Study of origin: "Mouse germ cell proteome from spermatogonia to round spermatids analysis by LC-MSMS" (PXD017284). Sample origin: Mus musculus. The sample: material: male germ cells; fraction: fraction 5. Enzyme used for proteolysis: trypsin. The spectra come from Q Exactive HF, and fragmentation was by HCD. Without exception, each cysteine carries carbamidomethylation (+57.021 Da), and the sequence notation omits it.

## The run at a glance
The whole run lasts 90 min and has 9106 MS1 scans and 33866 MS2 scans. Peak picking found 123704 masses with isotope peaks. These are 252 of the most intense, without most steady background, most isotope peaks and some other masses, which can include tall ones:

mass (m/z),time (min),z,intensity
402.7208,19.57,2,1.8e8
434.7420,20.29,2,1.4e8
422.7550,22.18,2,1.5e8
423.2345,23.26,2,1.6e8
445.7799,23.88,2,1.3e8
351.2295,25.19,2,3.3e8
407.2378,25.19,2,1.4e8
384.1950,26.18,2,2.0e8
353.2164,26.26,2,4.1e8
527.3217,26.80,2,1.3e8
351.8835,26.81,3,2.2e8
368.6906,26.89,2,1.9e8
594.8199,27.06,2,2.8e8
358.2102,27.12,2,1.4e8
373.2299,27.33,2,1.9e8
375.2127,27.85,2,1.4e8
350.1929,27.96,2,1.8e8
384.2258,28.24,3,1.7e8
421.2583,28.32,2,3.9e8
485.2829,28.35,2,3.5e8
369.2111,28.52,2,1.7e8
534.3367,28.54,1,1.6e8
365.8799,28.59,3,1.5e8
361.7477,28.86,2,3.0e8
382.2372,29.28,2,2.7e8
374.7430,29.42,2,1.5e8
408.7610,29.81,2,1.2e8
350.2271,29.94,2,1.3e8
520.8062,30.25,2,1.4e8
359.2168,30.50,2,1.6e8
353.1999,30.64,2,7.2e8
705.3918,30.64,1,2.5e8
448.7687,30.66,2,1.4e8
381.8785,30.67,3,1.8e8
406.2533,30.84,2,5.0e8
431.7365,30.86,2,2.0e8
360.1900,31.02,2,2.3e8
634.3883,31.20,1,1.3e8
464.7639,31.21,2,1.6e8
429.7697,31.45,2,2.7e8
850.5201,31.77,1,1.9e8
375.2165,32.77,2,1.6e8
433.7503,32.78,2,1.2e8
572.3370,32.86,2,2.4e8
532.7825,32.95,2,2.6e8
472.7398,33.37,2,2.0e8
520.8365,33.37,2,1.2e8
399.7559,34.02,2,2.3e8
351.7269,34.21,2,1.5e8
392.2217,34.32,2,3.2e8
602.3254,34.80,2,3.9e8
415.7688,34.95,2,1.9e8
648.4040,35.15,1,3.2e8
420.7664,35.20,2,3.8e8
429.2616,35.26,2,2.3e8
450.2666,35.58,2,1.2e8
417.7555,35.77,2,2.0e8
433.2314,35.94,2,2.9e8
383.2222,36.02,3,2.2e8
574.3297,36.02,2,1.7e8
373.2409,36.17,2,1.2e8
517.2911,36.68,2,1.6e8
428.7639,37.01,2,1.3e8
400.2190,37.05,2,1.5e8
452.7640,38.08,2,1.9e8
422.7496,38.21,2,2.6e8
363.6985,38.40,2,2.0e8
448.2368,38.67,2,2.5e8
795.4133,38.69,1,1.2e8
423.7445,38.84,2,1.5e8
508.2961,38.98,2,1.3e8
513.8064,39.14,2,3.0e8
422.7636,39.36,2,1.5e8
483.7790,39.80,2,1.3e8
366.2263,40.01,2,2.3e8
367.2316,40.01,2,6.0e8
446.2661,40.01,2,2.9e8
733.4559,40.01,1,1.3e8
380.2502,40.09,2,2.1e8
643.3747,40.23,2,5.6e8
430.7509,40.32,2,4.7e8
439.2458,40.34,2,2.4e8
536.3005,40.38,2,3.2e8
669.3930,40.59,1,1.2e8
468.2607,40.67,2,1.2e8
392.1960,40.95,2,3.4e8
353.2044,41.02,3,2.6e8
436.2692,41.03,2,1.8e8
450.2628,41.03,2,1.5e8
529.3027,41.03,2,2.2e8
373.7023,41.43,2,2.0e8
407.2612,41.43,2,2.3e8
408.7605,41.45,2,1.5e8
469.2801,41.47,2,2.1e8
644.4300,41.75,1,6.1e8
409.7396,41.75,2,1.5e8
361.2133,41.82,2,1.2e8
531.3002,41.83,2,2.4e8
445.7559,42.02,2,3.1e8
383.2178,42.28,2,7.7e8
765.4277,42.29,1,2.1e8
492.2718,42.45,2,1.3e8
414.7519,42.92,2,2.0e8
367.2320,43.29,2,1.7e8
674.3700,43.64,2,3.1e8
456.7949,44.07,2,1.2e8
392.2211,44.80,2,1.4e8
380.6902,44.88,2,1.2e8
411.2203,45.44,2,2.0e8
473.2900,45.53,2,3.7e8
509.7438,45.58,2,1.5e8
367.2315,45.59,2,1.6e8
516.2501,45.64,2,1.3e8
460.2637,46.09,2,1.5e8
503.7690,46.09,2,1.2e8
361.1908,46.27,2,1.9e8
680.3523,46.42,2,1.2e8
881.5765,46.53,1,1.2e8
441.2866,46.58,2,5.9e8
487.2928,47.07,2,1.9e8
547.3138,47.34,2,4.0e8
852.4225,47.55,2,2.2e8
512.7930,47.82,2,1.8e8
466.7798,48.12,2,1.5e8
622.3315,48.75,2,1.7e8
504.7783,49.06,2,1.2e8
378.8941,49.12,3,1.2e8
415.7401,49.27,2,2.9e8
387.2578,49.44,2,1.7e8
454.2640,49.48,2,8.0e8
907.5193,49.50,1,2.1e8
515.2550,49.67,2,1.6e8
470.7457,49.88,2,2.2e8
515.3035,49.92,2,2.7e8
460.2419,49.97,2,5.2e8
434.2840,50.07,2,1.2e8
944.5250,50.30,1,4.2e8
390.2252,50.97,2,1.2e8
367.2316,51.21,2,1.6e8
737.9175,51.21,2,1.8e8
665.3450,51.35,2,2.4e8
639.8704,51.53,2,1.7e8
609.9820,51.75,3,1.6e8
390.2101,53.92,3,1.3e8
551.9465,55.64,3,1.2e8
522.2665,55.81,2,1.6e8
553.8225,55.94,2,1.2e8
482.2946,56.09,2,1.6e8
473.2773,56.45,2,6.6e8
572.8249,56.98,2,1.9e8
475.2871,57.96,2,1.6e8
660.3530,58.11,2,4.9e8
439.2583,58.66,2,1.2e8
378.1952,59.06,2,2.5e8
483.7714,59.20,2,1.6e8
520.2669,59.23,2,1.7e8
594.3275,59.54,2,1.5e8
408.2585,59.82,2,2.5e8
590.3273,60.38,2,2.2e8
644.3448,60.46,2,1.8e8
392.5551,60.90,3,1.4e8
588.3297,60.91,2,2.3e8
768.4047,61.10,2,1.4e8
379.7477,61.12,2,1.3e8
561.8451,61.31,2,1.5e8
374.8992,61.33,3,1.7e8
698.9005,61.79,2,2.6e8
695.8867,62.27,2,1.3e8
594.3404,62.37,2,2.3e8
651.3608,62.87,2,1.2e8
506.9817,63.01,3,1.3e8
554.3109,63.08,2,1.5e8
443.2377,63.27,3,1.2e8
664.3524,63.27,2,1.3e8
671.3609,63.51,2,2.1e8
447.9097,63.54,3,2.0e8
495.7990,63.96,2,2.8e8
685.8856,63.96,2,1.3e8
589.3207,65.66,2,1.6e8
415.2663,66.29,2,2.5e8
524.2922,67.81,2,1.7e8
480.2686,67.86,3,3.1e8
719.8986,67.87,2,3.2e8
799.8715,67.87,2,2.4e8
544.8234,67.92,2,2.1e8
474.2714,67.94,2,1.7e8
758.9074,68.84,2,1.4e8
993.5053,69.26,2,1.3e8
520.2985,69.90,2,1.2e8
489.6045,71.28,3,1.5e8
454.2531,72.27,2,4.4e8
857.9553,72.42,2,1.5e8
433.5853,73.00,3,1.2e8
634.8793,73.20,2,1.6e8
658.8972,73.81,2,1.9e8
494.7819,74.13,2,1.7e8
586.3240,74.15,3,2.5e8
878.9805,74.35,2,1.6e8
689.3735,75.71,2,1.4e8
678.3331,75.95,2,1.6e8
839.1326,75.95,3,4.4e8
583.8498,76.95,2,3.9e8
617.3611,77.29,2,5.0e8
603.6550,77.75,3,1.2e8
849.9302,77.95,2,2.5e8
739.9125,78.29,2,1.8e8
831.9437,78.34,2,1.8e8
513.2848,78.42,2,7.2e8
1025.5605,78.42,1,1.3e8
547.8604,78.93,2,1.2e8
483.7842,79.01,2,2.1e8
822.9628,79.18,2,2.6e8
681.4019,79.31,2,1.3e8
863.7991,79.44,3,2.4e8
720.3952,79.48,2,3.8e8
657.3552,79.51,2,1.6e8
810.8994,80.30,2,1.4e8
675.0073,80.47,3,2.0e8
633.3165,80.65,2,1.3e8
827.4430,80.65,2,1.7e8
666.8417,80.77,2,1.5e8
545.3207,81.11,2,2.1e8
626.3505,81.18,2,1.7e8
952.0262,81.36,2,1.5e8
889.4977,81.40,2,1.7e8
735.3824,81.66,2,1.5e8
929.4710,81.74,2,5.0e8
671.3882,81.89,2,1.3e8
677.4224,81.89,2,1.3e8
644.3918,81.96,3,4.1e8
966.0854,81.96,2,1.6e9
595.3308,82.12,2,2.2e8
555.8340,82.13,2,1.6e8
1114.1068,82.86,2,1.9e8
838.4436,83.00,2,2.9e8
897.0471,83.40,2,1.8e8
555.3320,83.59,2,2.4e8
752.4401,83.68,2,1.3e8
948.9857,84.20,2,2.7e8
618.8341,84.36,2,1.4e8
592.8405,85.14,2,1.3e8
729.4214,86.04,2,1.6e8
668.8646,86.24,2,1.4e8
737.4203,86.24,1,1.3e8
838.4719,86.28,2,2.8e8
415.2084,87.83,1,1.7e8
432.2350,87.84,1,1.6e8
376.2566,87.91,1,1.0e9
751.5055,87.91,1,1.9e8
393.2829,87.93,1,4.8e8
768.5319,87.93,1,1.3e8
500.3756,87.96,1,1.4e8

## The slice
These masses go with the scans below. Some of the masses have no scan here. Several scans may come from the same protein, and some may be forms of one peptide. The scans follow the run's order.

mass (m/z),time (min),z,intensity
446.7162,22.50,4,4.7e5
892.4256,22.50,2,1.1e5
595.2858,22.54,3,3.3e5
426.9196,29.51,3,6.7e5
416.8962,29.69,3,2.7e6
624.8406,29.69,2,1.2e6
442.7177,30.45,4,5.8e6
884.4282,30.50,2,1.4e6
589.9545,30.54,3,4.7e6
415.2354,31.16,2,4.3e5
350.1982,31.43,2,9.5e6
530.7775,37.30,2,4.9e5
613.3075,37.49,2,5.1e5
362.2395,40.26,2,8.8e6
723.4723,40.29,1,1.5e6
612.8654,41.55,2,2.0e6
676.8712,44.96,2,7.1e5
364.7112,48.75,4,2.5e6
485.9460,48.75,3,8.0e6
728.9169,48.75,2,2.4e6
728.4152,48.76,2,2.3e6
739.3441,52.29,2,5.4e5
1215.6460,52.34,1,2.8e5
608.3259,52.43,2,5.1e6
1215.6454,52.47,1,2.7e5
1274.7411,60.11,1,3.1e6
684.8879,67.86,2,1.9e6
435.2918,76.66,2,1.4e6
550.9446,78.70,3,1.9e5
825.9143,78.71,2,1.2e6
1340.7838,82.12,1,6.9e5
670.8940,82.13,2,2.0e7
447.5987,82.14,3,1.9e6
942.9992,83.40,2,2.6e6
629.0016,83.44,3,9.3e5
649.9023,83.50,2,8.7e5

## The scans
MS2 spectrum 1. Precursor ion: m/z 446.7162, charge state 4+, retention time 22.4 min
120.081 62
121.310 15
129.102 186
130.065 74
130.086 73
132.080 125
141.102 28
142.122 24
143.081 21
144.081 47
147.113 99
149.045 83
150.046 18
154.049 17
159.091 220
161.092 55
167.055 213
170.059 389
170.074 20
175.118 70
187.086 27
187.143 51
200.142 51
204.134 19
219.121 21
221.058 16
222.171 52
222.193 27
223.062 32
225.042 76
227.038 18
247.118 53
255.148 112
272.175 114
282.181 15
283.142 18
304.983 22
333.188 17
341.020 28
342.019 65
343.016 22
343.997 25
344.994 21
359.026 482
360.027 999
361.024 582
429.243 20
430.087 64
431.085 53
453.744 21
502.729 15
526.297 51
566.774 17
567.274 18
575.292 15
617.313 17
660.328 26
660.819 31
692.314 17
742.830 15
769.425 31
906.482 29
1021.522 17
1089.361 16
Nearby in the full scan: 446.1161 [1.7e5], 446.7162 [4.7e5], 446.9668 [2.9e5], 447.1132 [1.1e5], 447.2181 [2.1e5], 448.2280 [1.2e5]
Explained peaks:
147.113  y1
204.134  y2
429.243  y4
526.297  y5
769.425  y7
906.482  y8
453.744  y8^2+
1021.522  y9
575.292  y10^2+
692.314  y12^2+
129.102  y1-18
130.086  y1-17
333.188  y6-17^2+
566.774  y10-17^2+
660.328  y12-64^2+
272.175  a2
159.091  W immonium
567.274  y10-17^2+ isotope
First choice: WLTSM(+15.99)QDHSRPPQGK (90%)
From: Gem-associated protein 5 (Gemin5, Q8BX17)

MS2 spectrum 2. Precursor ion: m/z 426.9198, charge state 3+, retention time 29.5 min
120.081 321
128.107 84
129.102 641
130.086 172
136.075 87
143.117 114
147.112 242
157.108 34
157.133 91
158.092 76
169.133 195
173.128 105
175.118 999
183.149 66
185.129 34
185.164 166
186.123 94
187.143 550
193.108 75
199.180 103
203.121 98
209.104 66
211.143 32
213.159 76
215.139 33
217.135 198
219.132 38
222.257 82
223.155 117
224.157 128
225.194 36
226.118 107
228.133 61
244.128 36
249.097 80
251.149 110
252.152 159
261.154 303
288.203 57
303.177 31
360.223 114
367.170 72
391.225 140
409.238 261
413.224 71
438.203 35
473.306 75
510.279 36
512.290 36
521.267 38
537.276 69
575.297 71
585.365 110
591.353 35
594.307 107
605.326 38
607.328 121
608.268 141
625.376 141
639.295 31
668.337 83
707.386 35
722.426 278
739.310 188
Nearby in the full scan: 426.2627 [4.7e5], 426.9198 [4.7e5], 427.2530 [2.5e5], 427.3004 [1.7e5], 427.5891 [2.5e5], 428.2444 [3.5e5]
Explained peaks:
147.112  y1
261.154  y2
360.223  y3
473.306  y4
537.276  b5
129.102  y1-18
130.086  y1-17
244.128  y2-17
173.128  a2
First choice: VTQHAVGIIVNK (80%)
From: Large ribosomal subunit protein eL21 (Rpl21, O09167), if the peptide is right

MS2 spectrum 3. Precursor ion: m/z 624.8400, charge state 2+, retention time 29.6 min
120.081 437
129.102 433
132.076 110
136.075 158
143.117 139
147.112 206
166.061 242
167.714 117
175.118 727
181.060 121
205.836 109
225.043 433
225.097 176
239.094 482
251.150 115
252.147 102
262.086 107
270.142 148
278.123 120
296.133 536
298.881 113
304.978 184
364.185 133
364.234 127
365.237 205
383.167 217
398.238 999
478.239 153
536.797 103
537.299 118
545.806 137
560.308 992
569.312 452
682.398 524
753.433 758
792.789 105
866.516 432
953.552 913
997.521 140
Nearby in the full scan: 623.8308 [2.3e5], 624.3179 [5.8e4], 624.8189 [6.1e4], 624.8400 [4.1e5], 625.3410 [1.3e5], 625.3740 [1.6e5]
Explained peaks:
175.118  y1
569.312  y5
682.398  y6
753.433  y7
866.516  y8
953.552  y9
545.806  y10^2+
296.133  b3
383.167  b4
536.797  y10-18^2+
278.123  b3-18
478.239  b5-18
225.097  int. HS
251.150  int. LH
537.299  y10-18^2+ isotope
First choice: TGHSLALGSLHR (99%)
From: HEAT repeat-containing protein 5A (Heatr5a, Q5PRF0)

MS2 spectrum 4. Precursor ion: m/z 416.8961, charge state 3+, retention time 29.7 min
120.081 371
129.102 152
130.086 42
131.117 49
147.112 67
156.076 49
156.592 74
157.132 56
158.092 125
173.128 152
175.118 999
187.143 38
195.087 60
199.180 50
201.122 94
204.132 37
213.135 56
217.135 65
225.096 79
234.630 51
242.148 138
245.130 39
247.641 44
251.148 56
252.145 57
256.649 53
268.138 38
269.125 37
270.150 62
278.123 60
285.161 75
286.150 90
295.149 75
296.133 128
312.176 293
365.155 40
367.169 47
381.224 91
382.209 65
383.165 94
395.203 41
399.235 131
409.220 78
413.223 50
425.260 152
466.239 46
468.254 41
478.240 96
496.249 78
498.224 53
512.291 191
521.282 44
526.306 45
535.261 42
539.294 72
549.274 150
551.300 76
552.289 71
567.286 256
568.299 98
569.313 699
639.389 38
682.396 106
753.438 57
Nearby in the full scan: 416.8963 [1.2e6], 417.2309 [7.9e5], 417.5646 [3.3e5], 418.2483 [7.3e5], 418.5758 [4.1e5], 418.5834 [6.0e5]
The same neutral mass as scan 3, at another charge and at about the same time. Recurring here: scan 3's b3, b4, y1, y5, y6 and y7.
Explained peaks:
175.118  y1
312.176  y2
156.592  y2^2+
425.260  y3
213.135  y3^2+
512.291  y4
256.649  y4^2+
569.313  y5
285.161  y5^2+
682.396  y6
753.438  y7
296.133  b3
383.165  b4
496.249  b5
567.286  b6
158.092  y1-17
295.149  y2-17
247.641  y4-18^2+
551.300  y5-18
552.289  y5-17
278.123  b3-18
365.155  b4-18
478.240  b5-18
549.274  b6-18
268.138  a3
468.254  a5
539.294  a6
173.128  int. SL-28
195.087  int. GH
201.122  int. SL
225.096  int. HS
242.148  int. ALG
251.148  int. LH
395.203  int. GHSL
409.220  int. HSLA
First choice: TGHSLALGSLHR (99%)
From: HEAT repeat-containing protein 5A (Heatr5a, Q5PRF0)

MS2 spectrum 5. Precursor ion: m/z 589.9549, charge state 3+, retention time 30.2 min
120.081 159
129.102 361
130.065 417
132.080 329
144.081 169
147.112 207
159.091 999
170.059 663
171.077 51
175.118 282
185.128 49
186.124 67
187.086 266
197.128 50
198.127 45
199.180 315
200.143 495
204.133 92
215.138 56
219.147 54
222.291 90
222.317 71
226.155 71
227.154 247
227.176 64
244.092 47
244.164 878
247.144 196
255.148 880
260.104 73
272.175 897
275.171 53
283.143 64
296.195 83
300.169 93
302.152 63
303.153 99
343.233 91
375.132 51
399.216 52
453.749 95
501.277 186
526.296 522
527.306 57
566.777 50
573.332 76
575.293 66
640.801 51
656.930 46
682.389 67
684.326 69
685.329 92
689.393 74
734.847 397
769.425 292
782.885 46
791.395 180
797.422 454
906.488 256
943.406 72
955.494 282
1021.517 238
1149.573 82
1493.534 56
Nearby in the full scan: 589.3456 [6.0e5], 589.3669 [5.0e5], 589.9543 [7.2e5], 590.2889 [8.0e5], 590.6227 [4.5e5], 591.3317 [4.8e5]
Relative to scan 1, this peptide measures about 15.99 Da lighter. Shared peaks include that scan's y1, y2, y5, y7, y8, y8^2+, y9 and y10^2+. Shifted by that mass, divided by the ion's charge: scan 1's y12^2+ to 684.326.
Explained peaks:
147.112  y1
204.133  y2
526.296  y5
682.389  y6
769.425  y7
906.488  y8
453.749  y8^2+
1021.517  y9
1149.573  y10
575.293  y10^2+
640.801  y11^2+
684.326  y12^2+
734.847  y13^2+
791.395  y14^2+
300.169  b2
129.102  y1-18
186.124  y2-18
566.777  y10-17^2+
272.175  a2
375.132  int. MQD
159.091  W immonium
First choice: WLTSMQDHSRPPQGK (99%)
From: Gem-associated protein 5 (Gemin5, Q8BX17)

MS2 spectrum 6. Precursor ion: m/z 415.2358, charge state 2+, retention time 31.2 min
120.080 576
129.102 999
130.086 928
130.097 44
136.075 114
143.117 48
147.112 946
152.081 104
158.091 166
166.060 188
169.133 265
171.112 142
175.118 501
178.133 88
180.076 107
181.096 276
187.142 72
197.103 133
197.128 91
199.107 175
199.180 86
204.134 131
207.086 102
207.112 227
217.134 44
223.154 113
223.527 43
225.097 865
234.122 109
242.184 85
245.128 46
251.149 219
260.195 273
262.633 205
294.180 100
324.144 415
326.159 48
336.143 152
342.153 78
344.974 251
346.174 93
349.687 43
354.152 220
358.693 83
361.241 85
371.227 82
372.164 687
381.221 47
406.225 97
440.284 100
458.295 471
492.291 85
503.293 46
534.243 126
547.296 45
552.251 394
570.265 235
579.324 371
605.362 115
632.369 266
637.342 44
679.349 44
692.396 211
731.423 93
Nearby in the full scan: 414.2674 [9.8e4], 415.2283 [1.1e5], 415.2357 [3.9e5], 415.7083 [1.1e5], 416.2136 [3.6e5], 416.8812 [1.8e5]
Explained peaks: -
First choice: no reliable match

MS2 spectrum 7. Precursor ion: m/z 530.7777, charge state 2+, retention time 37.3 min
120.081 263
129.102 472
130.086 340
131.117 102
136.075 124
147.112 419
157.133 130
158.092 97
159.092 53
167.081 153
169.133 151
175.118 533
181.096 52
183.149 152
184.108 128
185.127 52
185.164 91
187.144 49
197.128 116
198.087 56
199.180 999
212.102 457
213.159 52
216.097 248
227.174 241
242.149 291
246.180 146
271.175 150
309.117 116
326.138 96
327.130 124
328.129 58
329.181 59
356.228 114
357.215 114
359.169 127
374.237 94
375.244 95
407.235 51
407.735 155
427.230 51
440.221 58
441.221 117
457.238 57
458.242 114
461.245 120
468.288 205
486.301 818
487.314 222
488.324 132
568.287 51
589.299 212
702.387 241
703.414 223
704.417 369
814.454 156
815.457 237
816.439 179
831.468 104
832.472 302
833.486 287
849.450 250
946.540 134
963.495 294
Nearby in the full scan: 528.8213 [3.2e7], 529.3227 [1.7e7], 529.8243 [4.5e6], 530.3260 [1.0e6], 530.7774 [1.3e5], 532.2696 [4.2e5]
Explained peaks:
175.118  y1
461.245  y4
589.299  y5
702.387  y6
849.450  y7
963.495  y8
212.102  b2
359.169  b3
158.092  y1-17
184.108  a2
457.238  int. LQNT
120.081  F immonium
First choice: PNFLQNTAR (99%)
From: Polypeptide N-acetylgalactosaminyltransferase 4 (Galnt4, O08832)

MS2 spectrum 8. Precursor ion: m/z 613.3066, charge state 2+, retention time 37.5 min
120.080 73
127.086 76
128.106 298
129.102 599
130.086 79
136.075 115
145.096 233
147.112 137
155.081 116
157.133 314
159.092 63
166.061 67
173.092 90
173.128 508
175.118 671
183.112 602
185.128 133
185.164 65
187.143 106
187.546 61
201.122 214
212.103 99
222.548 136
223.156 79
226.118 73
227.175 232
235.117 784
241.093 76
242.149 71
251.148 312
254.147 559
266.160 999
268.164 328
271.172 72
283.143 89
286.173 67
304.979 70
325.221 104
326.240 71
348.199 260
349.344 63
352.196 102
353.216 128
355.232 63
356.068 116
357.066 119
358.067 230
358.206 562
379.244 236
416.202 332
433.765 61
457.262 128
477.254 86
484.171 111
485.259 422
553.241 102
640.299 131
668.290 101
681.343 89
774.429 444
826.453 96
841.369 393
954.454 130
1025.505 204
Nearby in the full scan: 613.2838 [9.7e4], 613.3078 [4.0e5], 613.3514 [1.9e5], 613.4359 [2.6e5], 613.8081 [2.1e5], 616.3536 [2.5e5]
Explained peaks:
147.112  y1
358.206  y3
681.343  y5
841.369  y6
954.454  y7
201.122  b2
129.102  y1-18
130.086  y1-17
477.254  y4-18
183.112  b2-18
254.147  b3-18
173.128  a2
268.164  int. TAL-18
286.173  int. TAL
484.171  int. CWH
159.092  W immonium
First choice: VTALCWHPNK (99%)
From: Gem-associated protein 5 (Gemin5, Q8BX17)

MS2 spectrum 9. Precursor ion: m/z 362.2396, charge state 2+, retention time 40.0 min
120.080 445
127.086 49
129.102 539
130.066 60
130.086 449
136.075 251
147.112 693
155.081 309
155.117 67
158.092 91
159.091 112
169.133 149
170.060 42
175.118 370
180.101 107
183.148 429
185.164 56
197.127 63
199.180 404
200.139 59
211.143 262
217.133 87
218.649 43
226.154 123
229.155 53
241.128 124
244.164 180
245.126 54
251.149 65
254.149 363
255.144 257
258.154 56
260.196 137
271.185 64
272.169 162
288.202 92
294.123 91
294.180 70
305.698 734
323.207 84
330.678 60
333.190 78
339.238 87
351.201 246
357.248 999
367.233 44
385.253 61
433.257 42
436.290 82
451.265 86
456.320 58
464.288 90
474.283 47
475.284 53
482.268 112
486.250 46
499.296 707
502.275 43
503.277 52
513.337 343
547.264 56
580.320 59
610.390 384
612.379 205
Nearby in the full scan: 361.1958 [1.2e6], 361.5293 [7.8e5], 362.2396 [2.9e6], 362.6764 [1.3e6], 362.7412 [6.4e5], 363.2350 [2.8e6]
Explained peaks:
147.112  y1
260.196  y2
357.248  y3
456.320  y4
513.337  y5
610.390  y6
305.698  y6^2+
211.143  b2
367.233  b4
464.288  b5
129.102  y1-18
130.086  y1-17
339.238  y3-18
183.148  a2
436.290  a5
254.149  int. PGV
351.201  int. PGVP
First choice: LPGVPIK (99%)
From: Polyribonucleotide nucleotidyltransferase 1, mitochondrial (Pnpt1, Q8K1R3)

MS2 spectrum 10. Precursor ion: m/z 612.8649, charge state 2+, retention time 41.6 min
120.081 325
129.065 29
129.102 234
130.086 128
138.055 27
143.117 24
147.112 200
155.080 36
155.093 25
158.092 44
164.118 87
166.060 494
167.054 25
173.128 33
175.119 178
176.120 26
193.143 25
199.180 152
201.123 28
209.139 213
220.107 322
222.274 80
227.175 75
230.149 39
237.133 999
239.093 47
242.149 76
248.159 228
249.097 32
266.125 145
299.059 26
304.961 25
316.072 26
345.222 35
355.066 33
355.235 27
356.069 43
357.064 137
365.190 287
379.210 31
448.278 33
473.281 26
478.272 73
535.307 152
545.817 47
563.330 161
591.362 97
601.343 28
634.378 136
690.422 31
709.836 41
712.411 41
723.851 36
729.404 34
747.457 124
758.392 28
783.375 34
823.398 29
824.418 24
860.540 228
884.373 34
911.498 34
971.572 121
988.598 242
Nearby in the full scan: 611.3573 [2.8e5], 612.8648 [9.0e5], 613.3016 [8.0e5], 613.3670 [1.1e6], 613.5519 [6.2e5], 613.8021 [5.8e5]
Explained peaks:
147.112  y1
248.159  y2
448.278  y4
535.307  y5
634.378  y6
747.457  y7
860.540  y8
988.598  y9
563.330  y10^2+
237.133  b2
365.190  b3
478.272  b4
591.362  b5
690.422  b6
129.102  y1-18
130.086  y1-17
230.149  y2-18
971.572  y9-17
209.139  a2
173.128  int. SL-28
199.180  int. LL-28
201.123  int. SL
227.175  int. LL
242.149  int. QL
266.125  int. HQ
355.235  int. QLL
379.210  int. HQL
First choice: VHQLLVSSLTK (99%)
From: HEAT repeat-containing protein 5A (Heatr5a, Q5PRF0)

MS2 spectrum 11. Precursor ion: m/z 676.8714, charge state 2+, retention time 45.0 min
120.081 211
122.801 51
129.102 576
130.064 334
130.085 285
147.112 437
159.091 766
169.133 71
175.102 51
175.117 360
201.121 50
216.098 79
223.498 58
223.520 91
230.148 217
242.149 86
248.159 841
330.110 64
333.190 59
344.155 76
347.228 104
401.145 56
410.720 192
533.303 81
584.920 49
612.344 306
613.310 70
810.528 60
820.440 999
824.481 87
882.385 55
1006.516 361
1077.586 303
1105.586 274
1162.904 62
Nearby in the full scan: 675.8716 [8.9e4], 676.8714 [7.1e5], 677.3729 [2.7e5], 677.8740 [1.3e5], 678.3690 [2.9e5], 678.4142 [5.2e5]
Explained peaks:
147.112  y1
248.159  y2
347.228  y3
533.303  y4
820.440  b8
410.720  b8^2+
1006.516  b9
1105.586  b10
129.102  y1-18
130.085  y1-17
230.148  y2-18
1077.586  a10
201.121  int. VT
242.149  int. VAA
159.091  W immonium
First choice: RGHVAALDWVTK (90%)
From: WD repeat-containing protein 46 (Wdr46, Q9Z0H1)

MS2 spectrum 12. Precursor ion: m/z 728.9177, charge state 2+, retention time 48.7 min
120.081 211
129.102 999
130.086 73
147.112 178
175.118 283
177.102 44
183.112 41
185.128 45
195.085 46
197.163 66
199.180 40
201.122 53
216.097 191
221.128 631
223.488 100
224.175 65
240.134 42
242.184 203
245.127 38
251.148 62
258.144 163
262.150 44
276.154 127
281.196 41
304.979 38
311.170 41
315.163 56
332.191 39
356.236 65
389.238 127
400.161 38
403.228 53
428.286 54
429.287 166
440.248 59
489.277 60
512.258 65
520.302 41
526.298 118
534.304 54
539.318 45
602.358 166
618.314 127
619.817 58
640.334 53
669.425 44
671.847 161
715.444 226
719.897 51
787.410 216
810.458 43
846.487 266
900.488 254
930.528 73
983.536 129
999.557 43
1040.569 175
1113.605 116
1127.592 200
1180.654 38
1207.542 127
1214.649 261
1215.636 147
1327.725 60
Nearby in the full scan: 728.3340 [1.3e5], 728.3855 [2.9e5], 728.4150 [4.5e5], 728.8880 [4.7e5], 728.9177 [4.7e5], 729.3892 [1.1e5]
Explained peaks:
147.112  y1
276.154  y2
389.238  y3
526.298  y4
640.334  y5
787.410  y6
900.488  y7
999.557  y8
1113.605  y9
1214.649  y10
1327.725  y11
242.184  b2
669.425  b6
930.528  b8
534.304  b9^2+
129.102  y1-18
130.086  y1-17
258.144  y2-18
224.175  b2-18
440.248  b4-17
539.318  b5-17
719.897  precursor-17^2+
315.163  int. TNV
512.258  int. LFNH
120.081  F immonium
First choice: KLTNVLFNHLEK selected as M+1 (99%)
From: RNA polymerase II-associated protein 3 (Rpap3, Q9D706)

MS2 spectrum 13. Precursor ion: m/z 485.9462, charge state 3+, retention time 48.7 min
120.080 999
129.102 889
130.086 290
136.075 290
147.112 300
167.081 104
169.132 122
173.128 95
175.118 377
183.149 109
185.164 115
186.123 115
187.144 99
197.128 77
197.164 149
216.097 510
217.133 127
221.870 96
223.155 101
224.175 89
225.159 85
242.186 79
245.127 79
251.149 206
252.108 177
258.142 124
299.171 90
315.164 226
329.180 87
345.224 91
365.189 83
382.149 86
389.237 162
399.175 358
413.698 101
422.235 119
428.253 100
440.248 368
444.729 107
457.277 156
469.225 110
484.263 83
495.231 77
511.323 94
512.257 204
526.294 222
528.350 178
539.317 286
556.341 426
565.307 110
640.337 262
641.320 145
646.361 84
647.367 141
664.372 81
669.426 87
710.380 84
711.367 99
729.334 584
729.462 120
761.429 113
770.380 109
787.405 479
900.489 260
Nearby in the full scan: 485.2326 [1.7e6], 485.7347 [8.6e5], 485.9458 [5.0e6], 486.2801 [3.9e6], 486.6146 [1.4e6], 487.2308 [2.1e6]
Explained peaks:
147.112  y1
389.237  y3
526.294  y4
640.337  y5
787.405  y6
900.489  y7
664.372  y11^2+
242.186  b2
457.277  b4
556.341  b5
669.426  b6
129.102  y1-18
130.086  y1-17
258.142  y2-18
770.380  y6-17
224.175  b2-18
225.159  b2-17
440.248  b4-17
539.317  b5-17
646.361  b11-18^2+
528.350  a5
315.164  int. TNV
329.180  int. LTN
365.189  int. NHL
399.175  int. FNH
512.257  int. LFNH
120.080  F immonium
First choice: KLTNVLFNHLEK (99%)
From: RNA polymerase II-associated protein 3 (Rpap3, Q9D706)

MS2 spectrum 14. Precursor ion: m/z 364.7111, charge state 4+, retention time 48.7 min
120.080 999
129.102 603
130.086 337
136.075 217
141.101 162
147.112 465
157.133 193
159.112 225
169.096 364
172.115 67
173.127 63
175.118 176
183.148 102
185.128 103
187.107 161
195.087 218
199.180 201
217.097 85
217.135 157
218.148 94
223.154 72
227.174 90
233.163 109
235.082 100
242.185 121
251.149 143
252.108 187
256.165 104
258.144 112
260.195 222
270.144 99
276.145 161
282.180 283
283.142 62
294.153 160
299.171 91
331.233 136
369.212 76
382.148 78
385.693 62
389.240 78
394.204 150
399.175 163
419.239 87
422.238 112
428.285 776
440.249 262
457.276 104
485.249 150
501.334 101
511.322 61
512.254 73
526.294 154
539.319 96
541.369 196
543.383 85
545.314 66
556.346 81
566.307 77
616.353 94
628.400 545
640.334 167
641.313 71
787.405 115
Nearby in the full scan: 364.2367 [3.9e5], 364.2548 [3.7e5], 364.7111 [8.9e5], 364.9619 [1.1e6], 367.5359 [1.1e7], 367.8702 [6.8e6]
The same neutral mass as scan 13, at another charge and at about the same time. Recurring here: scan 13's b2, b4, b5, y1, y3, y4, y5 and y6.
Explained peaks:
147.112  y1
389.240  y3
526.294  y4
640.334  y5
787.405  y6
394.204  y6^2+
242.185  b2
457.276  b4
556.346  b5
129.102  y1-18
130.086  y1-17
258.144  y2-18
385.693  y6-17^2+
440.249  b4-17
539.319  b5-17
399.175  int. FNH
120.080  F immonium
First choice: KLTNVLFNHLEK (99%)
From: RNA polymerase II-associated protein 3 (Rpap3, Q9D706)

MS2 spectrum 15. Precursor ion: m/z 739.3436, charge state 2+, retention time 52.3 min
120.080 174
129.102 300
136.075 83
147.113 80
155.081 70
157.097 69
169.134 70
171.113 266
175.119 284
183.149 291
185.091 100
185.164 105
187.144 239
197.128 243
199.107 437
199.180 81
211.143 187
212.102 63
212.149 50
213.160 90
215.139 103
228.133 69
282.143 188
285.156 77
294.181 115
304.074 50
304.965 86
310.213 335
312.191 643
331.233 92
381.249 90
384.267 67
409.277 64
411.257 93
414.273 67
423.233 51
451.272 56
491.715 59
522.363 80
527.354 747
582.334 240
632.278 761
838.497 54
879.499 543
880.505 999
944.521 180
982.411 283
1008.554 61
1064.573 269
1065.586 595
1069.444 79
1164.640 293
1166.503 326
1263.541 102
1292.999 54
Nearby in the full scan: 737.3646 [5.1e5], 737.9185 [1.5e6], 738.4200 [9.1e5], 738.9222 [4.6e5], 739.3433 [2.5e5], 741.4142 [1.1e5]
Explained peaks:
175.119  y1
982.411  y7
491.715  y7^2+
1069.444  y8
1166.503  y9
1263.541  y10
632.278  y10^2+
215.139  b2
312.191  b3
197.128  b2-18
294.181  b3-18
187.144  a2
282.143  int. PPS
136.075  Y immonium
First choice: TLPPSPNWYCSR (90%)
From: Gem-associated protein 5 (Gemin5, Q8BX17)

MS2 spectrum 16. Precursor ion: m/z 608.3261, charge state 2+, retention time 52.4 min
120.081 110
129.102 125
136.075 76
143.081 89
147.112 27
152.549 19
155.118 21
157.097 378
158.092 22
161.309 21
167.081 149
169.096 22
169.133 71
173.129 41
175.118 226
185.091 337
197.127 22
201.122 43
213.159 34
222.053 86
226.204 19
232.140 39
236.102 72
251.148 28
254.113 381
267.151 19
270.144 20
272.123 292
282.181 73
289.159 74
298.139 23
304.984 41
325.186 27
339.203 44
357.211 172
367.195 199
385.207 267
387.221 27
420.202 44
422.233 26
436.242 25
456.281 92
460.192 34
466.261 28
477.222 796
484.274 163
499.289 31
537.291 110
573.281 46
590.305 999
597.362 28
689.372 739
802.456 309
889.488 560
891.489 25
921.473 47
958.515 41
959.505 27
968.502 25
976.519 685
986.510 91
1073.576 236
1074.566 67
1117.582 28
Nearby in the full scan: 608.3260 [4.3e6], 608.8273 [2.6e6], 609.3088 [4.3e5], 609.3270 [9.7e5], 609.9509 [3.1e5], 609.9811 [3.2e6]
Explained peaks:
175.118  y1
289.159  y2
420.202  y3
477.222  y4
590.305  y5
689.372  y6
802.456  y7
889.488  y8
976.519  y9
1073.576  y10
537.291  y10^2+
143.081  b2
158.092  y1-17
460.192  y4-17
573.281  y5-17
436.242  y8-18^2+
958.515  y9-18
157.097  int. PS-28
167.081  int. PS-18
169.096  int. AP
173.129  int. SL-28
185.091  int. PS
201.122  int. SL
213.159  int. LV
254.113  int. PSS-18
272.123  int. PSS
385.207  int. PSSL
387.221  int. SSLV
484.274  int. PSSLV
597.362  int. PSSLVL
First choice: AAPSSLVLGMNR (99%)
From: Lysine-specific histone demethylase 1B (Kdm1b, Q8CIG3)

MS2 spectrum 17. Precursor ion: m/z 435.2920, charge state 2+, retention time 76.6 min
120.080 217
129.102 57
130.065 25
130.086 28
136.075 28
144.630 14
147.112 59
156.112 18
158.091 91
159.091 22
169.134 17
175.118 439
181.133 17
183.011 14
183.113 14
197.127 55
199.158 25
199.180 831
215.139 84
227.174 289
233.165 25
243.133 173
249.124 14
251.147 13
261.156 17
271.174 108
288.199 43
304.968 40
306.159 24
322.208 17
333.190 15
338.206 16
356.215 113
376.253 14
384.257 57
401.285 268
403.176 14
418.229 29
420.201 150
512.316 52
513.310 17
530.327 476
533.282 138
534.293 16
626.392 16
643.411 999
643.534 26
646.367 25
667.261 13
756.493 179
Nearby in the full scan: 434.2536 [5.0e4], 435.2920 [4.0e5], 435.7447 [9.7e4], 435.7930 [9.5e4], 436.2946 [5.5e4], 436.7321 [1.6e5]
Explained peaks:
175.118  y1
288.199  y2
401.285  y3
530.327  y4
643.411  y5
322.208  y5^2+
756.493  y6
227.174  b2
158.091  y1-17
271.174  y2-17
384.257  y3-17
512.316  y4-18
199.180  a2
215.139  int. IE-28
243.133  int. IE
338.206  int. LIE-18
356.215  int. LIE
First choice: LLIELLR (80%); else LLIELIR (15%)
From: Bromodomain-containing protein 1 (Brd1, G5E8P1) (or a close relative)

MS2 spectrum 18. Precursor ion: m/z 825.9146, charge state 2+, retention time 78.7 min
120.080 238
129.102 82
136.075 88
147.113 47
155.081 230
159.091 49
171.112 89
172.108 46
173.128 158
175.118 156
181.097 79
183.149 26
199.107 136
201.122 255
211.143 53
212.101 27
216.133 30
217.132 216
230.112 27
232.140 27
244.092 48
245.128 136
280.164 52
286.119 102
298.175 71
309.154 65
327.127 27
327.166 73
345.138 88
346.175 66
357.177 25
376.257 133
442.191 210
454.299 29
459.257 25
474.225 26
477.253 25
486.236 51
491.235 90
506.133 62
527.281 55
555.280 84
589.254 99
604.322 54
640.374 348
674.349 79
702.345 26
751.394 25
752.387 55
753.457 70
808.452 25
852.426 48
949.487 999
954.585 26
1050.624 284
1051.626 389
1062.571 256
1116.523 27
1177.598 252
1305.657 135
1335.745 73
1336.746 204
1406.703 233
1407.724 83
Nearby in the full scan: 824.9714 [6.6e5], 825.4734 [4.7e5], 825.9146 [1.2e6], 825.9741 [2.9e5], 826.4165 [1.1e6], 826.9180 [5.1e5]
Explained peaks:
175.118  y1
232.140  y2
491.235  y4
604.322  y5
751.394  y6
852.426  y7
949.487  y8
1062.571  y9
1177.598  y10
1305.657  y11
1406.703  y12
752.387  y13^2+
245.128  b2
346.175  b3
474.225  b4
589.254  b5
702.345  b6
217.132  a2
674.349  a6
171.112  int. PT-28
181.097  int. PT-18
183.149  int. LP-28
199.107  int. PT
211.143  int. LP
212.101  int. TQ-18
230.112  int. TQ
244.092  int. QD
309.154  int. PTQ-18
327.127  int. TQD-18
327.166  int. PTQ
345.138  int. TQD
357.177  int. QDL
442.191  int. PTQD
459.257  int. LPTF
120.080  F immonium
First choice: FPTQDLPTFIQMGR (99%)
From: Pantothenate kinase 3 (Pank3, Q8R2W9)

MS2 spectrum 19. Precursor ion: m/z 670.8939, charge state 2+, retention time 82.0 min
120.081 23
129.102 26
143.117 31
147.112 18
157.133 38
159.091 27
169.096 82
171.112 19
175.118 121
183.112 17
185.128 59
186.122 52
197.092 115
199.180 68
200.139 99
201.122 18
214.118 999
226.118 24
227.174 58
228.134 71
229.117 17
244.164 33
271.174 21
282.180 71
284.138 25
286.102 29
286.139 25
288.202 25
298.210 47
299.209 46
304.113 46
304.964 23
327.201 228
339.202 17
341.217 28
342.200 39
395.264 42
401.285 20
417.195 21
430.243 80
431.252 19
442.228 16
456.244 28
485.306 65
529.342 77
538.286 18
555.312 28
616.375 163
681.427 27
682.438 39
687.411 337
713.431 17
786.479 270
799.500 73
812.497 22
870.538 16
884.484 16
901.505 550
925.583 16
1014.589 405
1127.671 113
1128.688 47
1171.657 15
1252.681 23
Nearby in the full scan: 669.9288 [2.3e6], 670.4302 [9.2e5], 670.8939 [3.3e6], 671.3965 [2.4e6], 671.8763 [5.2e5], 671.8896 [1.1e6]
Explained peaks:
175.118  y1
288.202  y2
401.285  y3
529.342  y5
616.375  y6
687.411  y7
786.479  y8
901.505  y9
1014.589  y10
1127.671  y11
214.118  b2
327.201  b3
555.312  b5
271.174  y2-17
884.484  y9-17
197.092  b2-17
538.286  b5-17
186.122  a2
299.209  a3
143.117  int. VA-28
157.133  int. AL-28
171.112  int. VA
185.128  int. AL
199.180  int. IL-28
200.139  int. NI-28
201.122  int. LD-28
227.174  int. IL
228.134  int. NI
229.117  int. LD
286.139  int. DVA
298.210  int. ALL
341.217  int. NIL
342.200  int. ILD
456.244  int. NILD
First choice: VNILDVASGALLR (99%)
From: Transducin beta-like protein 3 (Tbl3, Q8C4J7)

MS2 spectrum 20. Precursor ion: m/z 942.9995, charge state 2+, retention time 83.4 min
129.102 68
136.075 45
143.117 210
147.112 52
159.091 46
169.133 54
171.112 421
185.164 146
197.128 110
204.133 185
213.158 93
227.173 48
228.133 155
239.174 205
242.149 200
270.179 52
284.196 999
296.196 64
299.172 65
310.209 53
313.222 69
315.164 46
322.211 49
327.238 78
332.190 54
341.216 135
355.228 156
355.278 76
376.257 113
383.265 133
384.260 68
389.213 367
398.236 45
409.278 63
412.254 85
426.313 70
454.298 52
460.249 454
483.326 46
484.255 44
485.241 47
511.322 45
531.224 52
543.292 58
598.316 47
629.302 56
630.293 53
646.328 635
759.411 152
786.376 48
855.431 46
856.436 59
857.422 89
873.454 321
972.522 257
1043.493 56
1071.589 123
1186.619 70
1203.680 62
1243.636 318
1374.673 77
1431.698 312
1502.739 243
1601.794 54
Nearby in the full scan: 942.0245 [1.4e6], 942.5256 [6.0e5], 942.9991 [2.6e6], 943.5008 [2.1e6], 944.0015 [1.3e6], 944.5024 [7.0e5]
Explained peaks:
147.112  y1
204.133  y2
332.190  y3
389.213  y4
460.249  y5
646.328  y6
759.411  y7
873.454  y8
972.522  y9
1071.589  y10
1186.619  y11
1243.636  y12
1374.673  y13
1431.698  y14
1502.739  y15
1601.794  y16
171.112  b2
284.196  b3
383.265  b4
454.298  b5
511.322  b6
129.102  y1-18
315.164  y3-17
629.302  y6-17
143.117  a2
483.326  a6
185.164  int. LV-28
213.158  int. LV
227.173  int. LL
228.133  int. NI
341.216  int. LVAG
159.091  W immonium
First choice: GLLVAGMGDVVNIWAGQGK (99%)
From: WD repeat-containing protein 46 (Wdr46, Q9Z0H1)

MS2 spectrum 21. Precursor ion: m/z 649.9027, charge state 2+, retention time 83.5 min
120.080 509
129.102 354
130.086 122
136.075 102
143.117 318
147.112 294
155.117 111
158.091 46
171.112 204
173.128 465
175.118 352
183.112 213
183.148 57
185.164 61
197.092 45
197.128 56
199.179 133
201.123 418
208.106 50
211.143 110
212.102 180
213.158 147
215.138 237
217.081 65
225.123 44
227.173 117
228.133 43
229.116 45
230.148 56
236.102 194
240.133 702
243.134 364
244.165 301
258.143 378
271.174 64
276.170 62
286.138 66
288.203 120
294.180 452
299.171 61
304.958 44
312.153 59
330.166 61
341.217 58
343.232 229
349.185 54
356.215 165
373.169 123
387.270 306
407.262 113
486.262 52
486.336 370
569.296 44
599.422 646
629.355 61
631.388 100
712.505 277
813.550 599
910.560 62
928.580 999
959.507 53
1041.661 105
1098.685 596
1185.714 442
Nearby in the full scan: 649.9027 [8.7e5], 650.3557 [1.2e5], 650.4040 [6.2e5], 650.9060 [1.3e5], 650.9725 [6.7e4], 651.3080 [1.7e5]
Explained peaks:
175.118  y1
288.203  y2
387.270  y3
486.336  y4
599.422  y5
712.505  y6
813.550  y7
928.580  y8
1041.661  y9
1098.685  y10
1185.714  y11
201.123  b2
258.143  b3
158.091  y1-17
271.174  y2-17
910.560  y8-18
183.112  b2-18
240.133  b3-18
569.296  b6-18
173.128  a2
230.148  a3
143.117  int. GL-28
171.112  int. GL
185.164  int. LV-28
197.128  int. TL-18
199.179  int. LL-28
213.158  int. LV
215.138  int. TL
217.081  int. DT
227.173  int. LL
229.116  int. LD
286.138  int. GLD
312.153  int. LDT-18
330.166  int. LDT
373.169  int. SGLD
First choice: LSGLDTLLVVIR (99%)
From: HEAT repeat-containing protein 5A (Heatr5a, Q5PRF0)

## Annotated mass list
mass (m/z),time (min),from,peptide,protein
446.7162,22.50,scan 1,WLTSM(+15.99)QDHSRPPQGK,Gemin5
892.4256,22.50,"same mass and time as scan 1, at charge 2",WLTSM(+15.99)QDHSRPPQGK,Gemin5
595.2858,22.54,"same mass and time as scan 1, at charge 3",WLTSM(+15.99)QDHSRPPQGK,Gemin5
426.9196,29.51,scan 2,VTQHAVGIIVNK (uncertain),"Rpl21, if the peptide is right"
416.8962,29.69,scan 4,TGHSLALGSLHR,Heatr5a
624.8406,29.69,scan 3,TGHSLALGSLHR,Heatr5a
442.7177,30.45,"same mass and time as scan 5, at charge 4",WLTSMQDHSRPPQGK,Gemin5
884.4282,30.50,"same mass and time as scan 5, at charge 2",WLTSMQDHSRPPQGK,Gemin5
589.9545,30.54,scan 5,WLTSMQDHSRPPQGK,Gemin5
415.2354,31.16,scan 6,unassigned,-
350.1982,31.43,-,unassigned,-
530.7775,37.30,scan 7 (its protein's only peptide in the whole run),PNFLQNTAR,Galnt4 (rests on one peptide)
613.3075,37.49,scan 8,VTALCWHPNK,Gemin5
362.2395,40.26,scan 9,LPGVPIK,Pnpt1
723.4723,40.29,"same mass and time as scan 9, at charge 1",LPGVPIK,Pnpt1
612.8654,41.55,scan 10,VHQLLVSSLTK,Heatr5a
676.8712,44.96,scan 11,RGHVAALDWVTK,Wdr46
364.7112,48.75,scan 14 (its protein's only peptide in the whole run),KLTNVLFNHLEK,Rpap3 (rests on one peptide)
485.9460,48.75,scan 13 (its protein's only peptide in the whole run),KLTNVLFNHLEK,Rpap3 (rests on one peptide)
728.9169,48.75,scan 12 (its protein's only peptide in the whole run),KLTNVLFNHLEK selected as M+1,Rpap3 (rests on one peptide)
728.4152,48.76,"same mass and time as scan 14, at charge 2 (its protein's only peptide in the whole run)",KLTNVLFNHLEK,Rpap3 (rests on one peptide)
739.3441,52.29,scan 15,TLPPSPNWYCSR,Gemin5
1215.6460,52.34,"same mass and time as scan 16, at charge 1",AAPSSLVLGMNR,Kdm1b
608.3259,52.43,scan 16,AAPSSLVLGMNR,Kdm1b
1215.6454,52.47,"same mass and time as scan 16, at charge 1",AAPSSLVLGMNR,Kdm1b
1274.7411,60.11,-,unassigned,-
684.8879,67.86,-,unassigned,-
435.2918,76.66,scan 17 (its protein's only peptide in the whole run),LLIELLR (I or L uncertain),Brd1 (or a close relative) (rests on one peptide)
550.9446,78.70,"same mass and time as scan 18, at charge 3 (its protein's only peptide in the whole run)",FPTQDLPTFIQMGR,Pank3 (rests on one peptide)
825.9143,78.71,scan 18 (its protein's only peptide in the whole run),FPTQDLPTFIQMGR,Pank3 (rests on one peptide)
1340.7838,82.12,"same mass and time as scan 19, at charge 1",VNILDVASGALLR,Tbl3
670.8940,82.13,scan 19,VNILDVASGALLR,Tbl3
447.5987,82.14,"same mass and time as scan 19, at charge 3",VNILDVASGALLR,Tbl3
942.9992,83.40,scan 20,GLLVAGMGDVVNIWAGQGK,Wdr46
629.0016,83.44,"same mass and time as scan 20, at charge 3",GLLVAGMGDVVNIWAGQGK,Wdr46
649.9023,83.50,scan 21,LSGLDTLLVVIR,Heatr5a

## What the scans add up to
- Scans 1, 5, 8 and 15: 3 peptides of Gem-associated protein 5 (Gemin5, Q8BX17). These scans cover residues 7-18, 429-438 and 710-724 of its 1502 residues.
- Scans 3, 4, 10 and 21: 3 peptides of HEAT repeat-containing protein 5A (Heatr5a, Q5PRF0). These scans cover residues 912-923, 1285-1296 and 1361-1371 of its 2038 residues.
- Scans 11 and 20: 2 peptides of WD repeat-containing protein 46 (Wdr46, Q9Z0H1). These scans cover residues 215-226 and 412-430 of its 622 residues.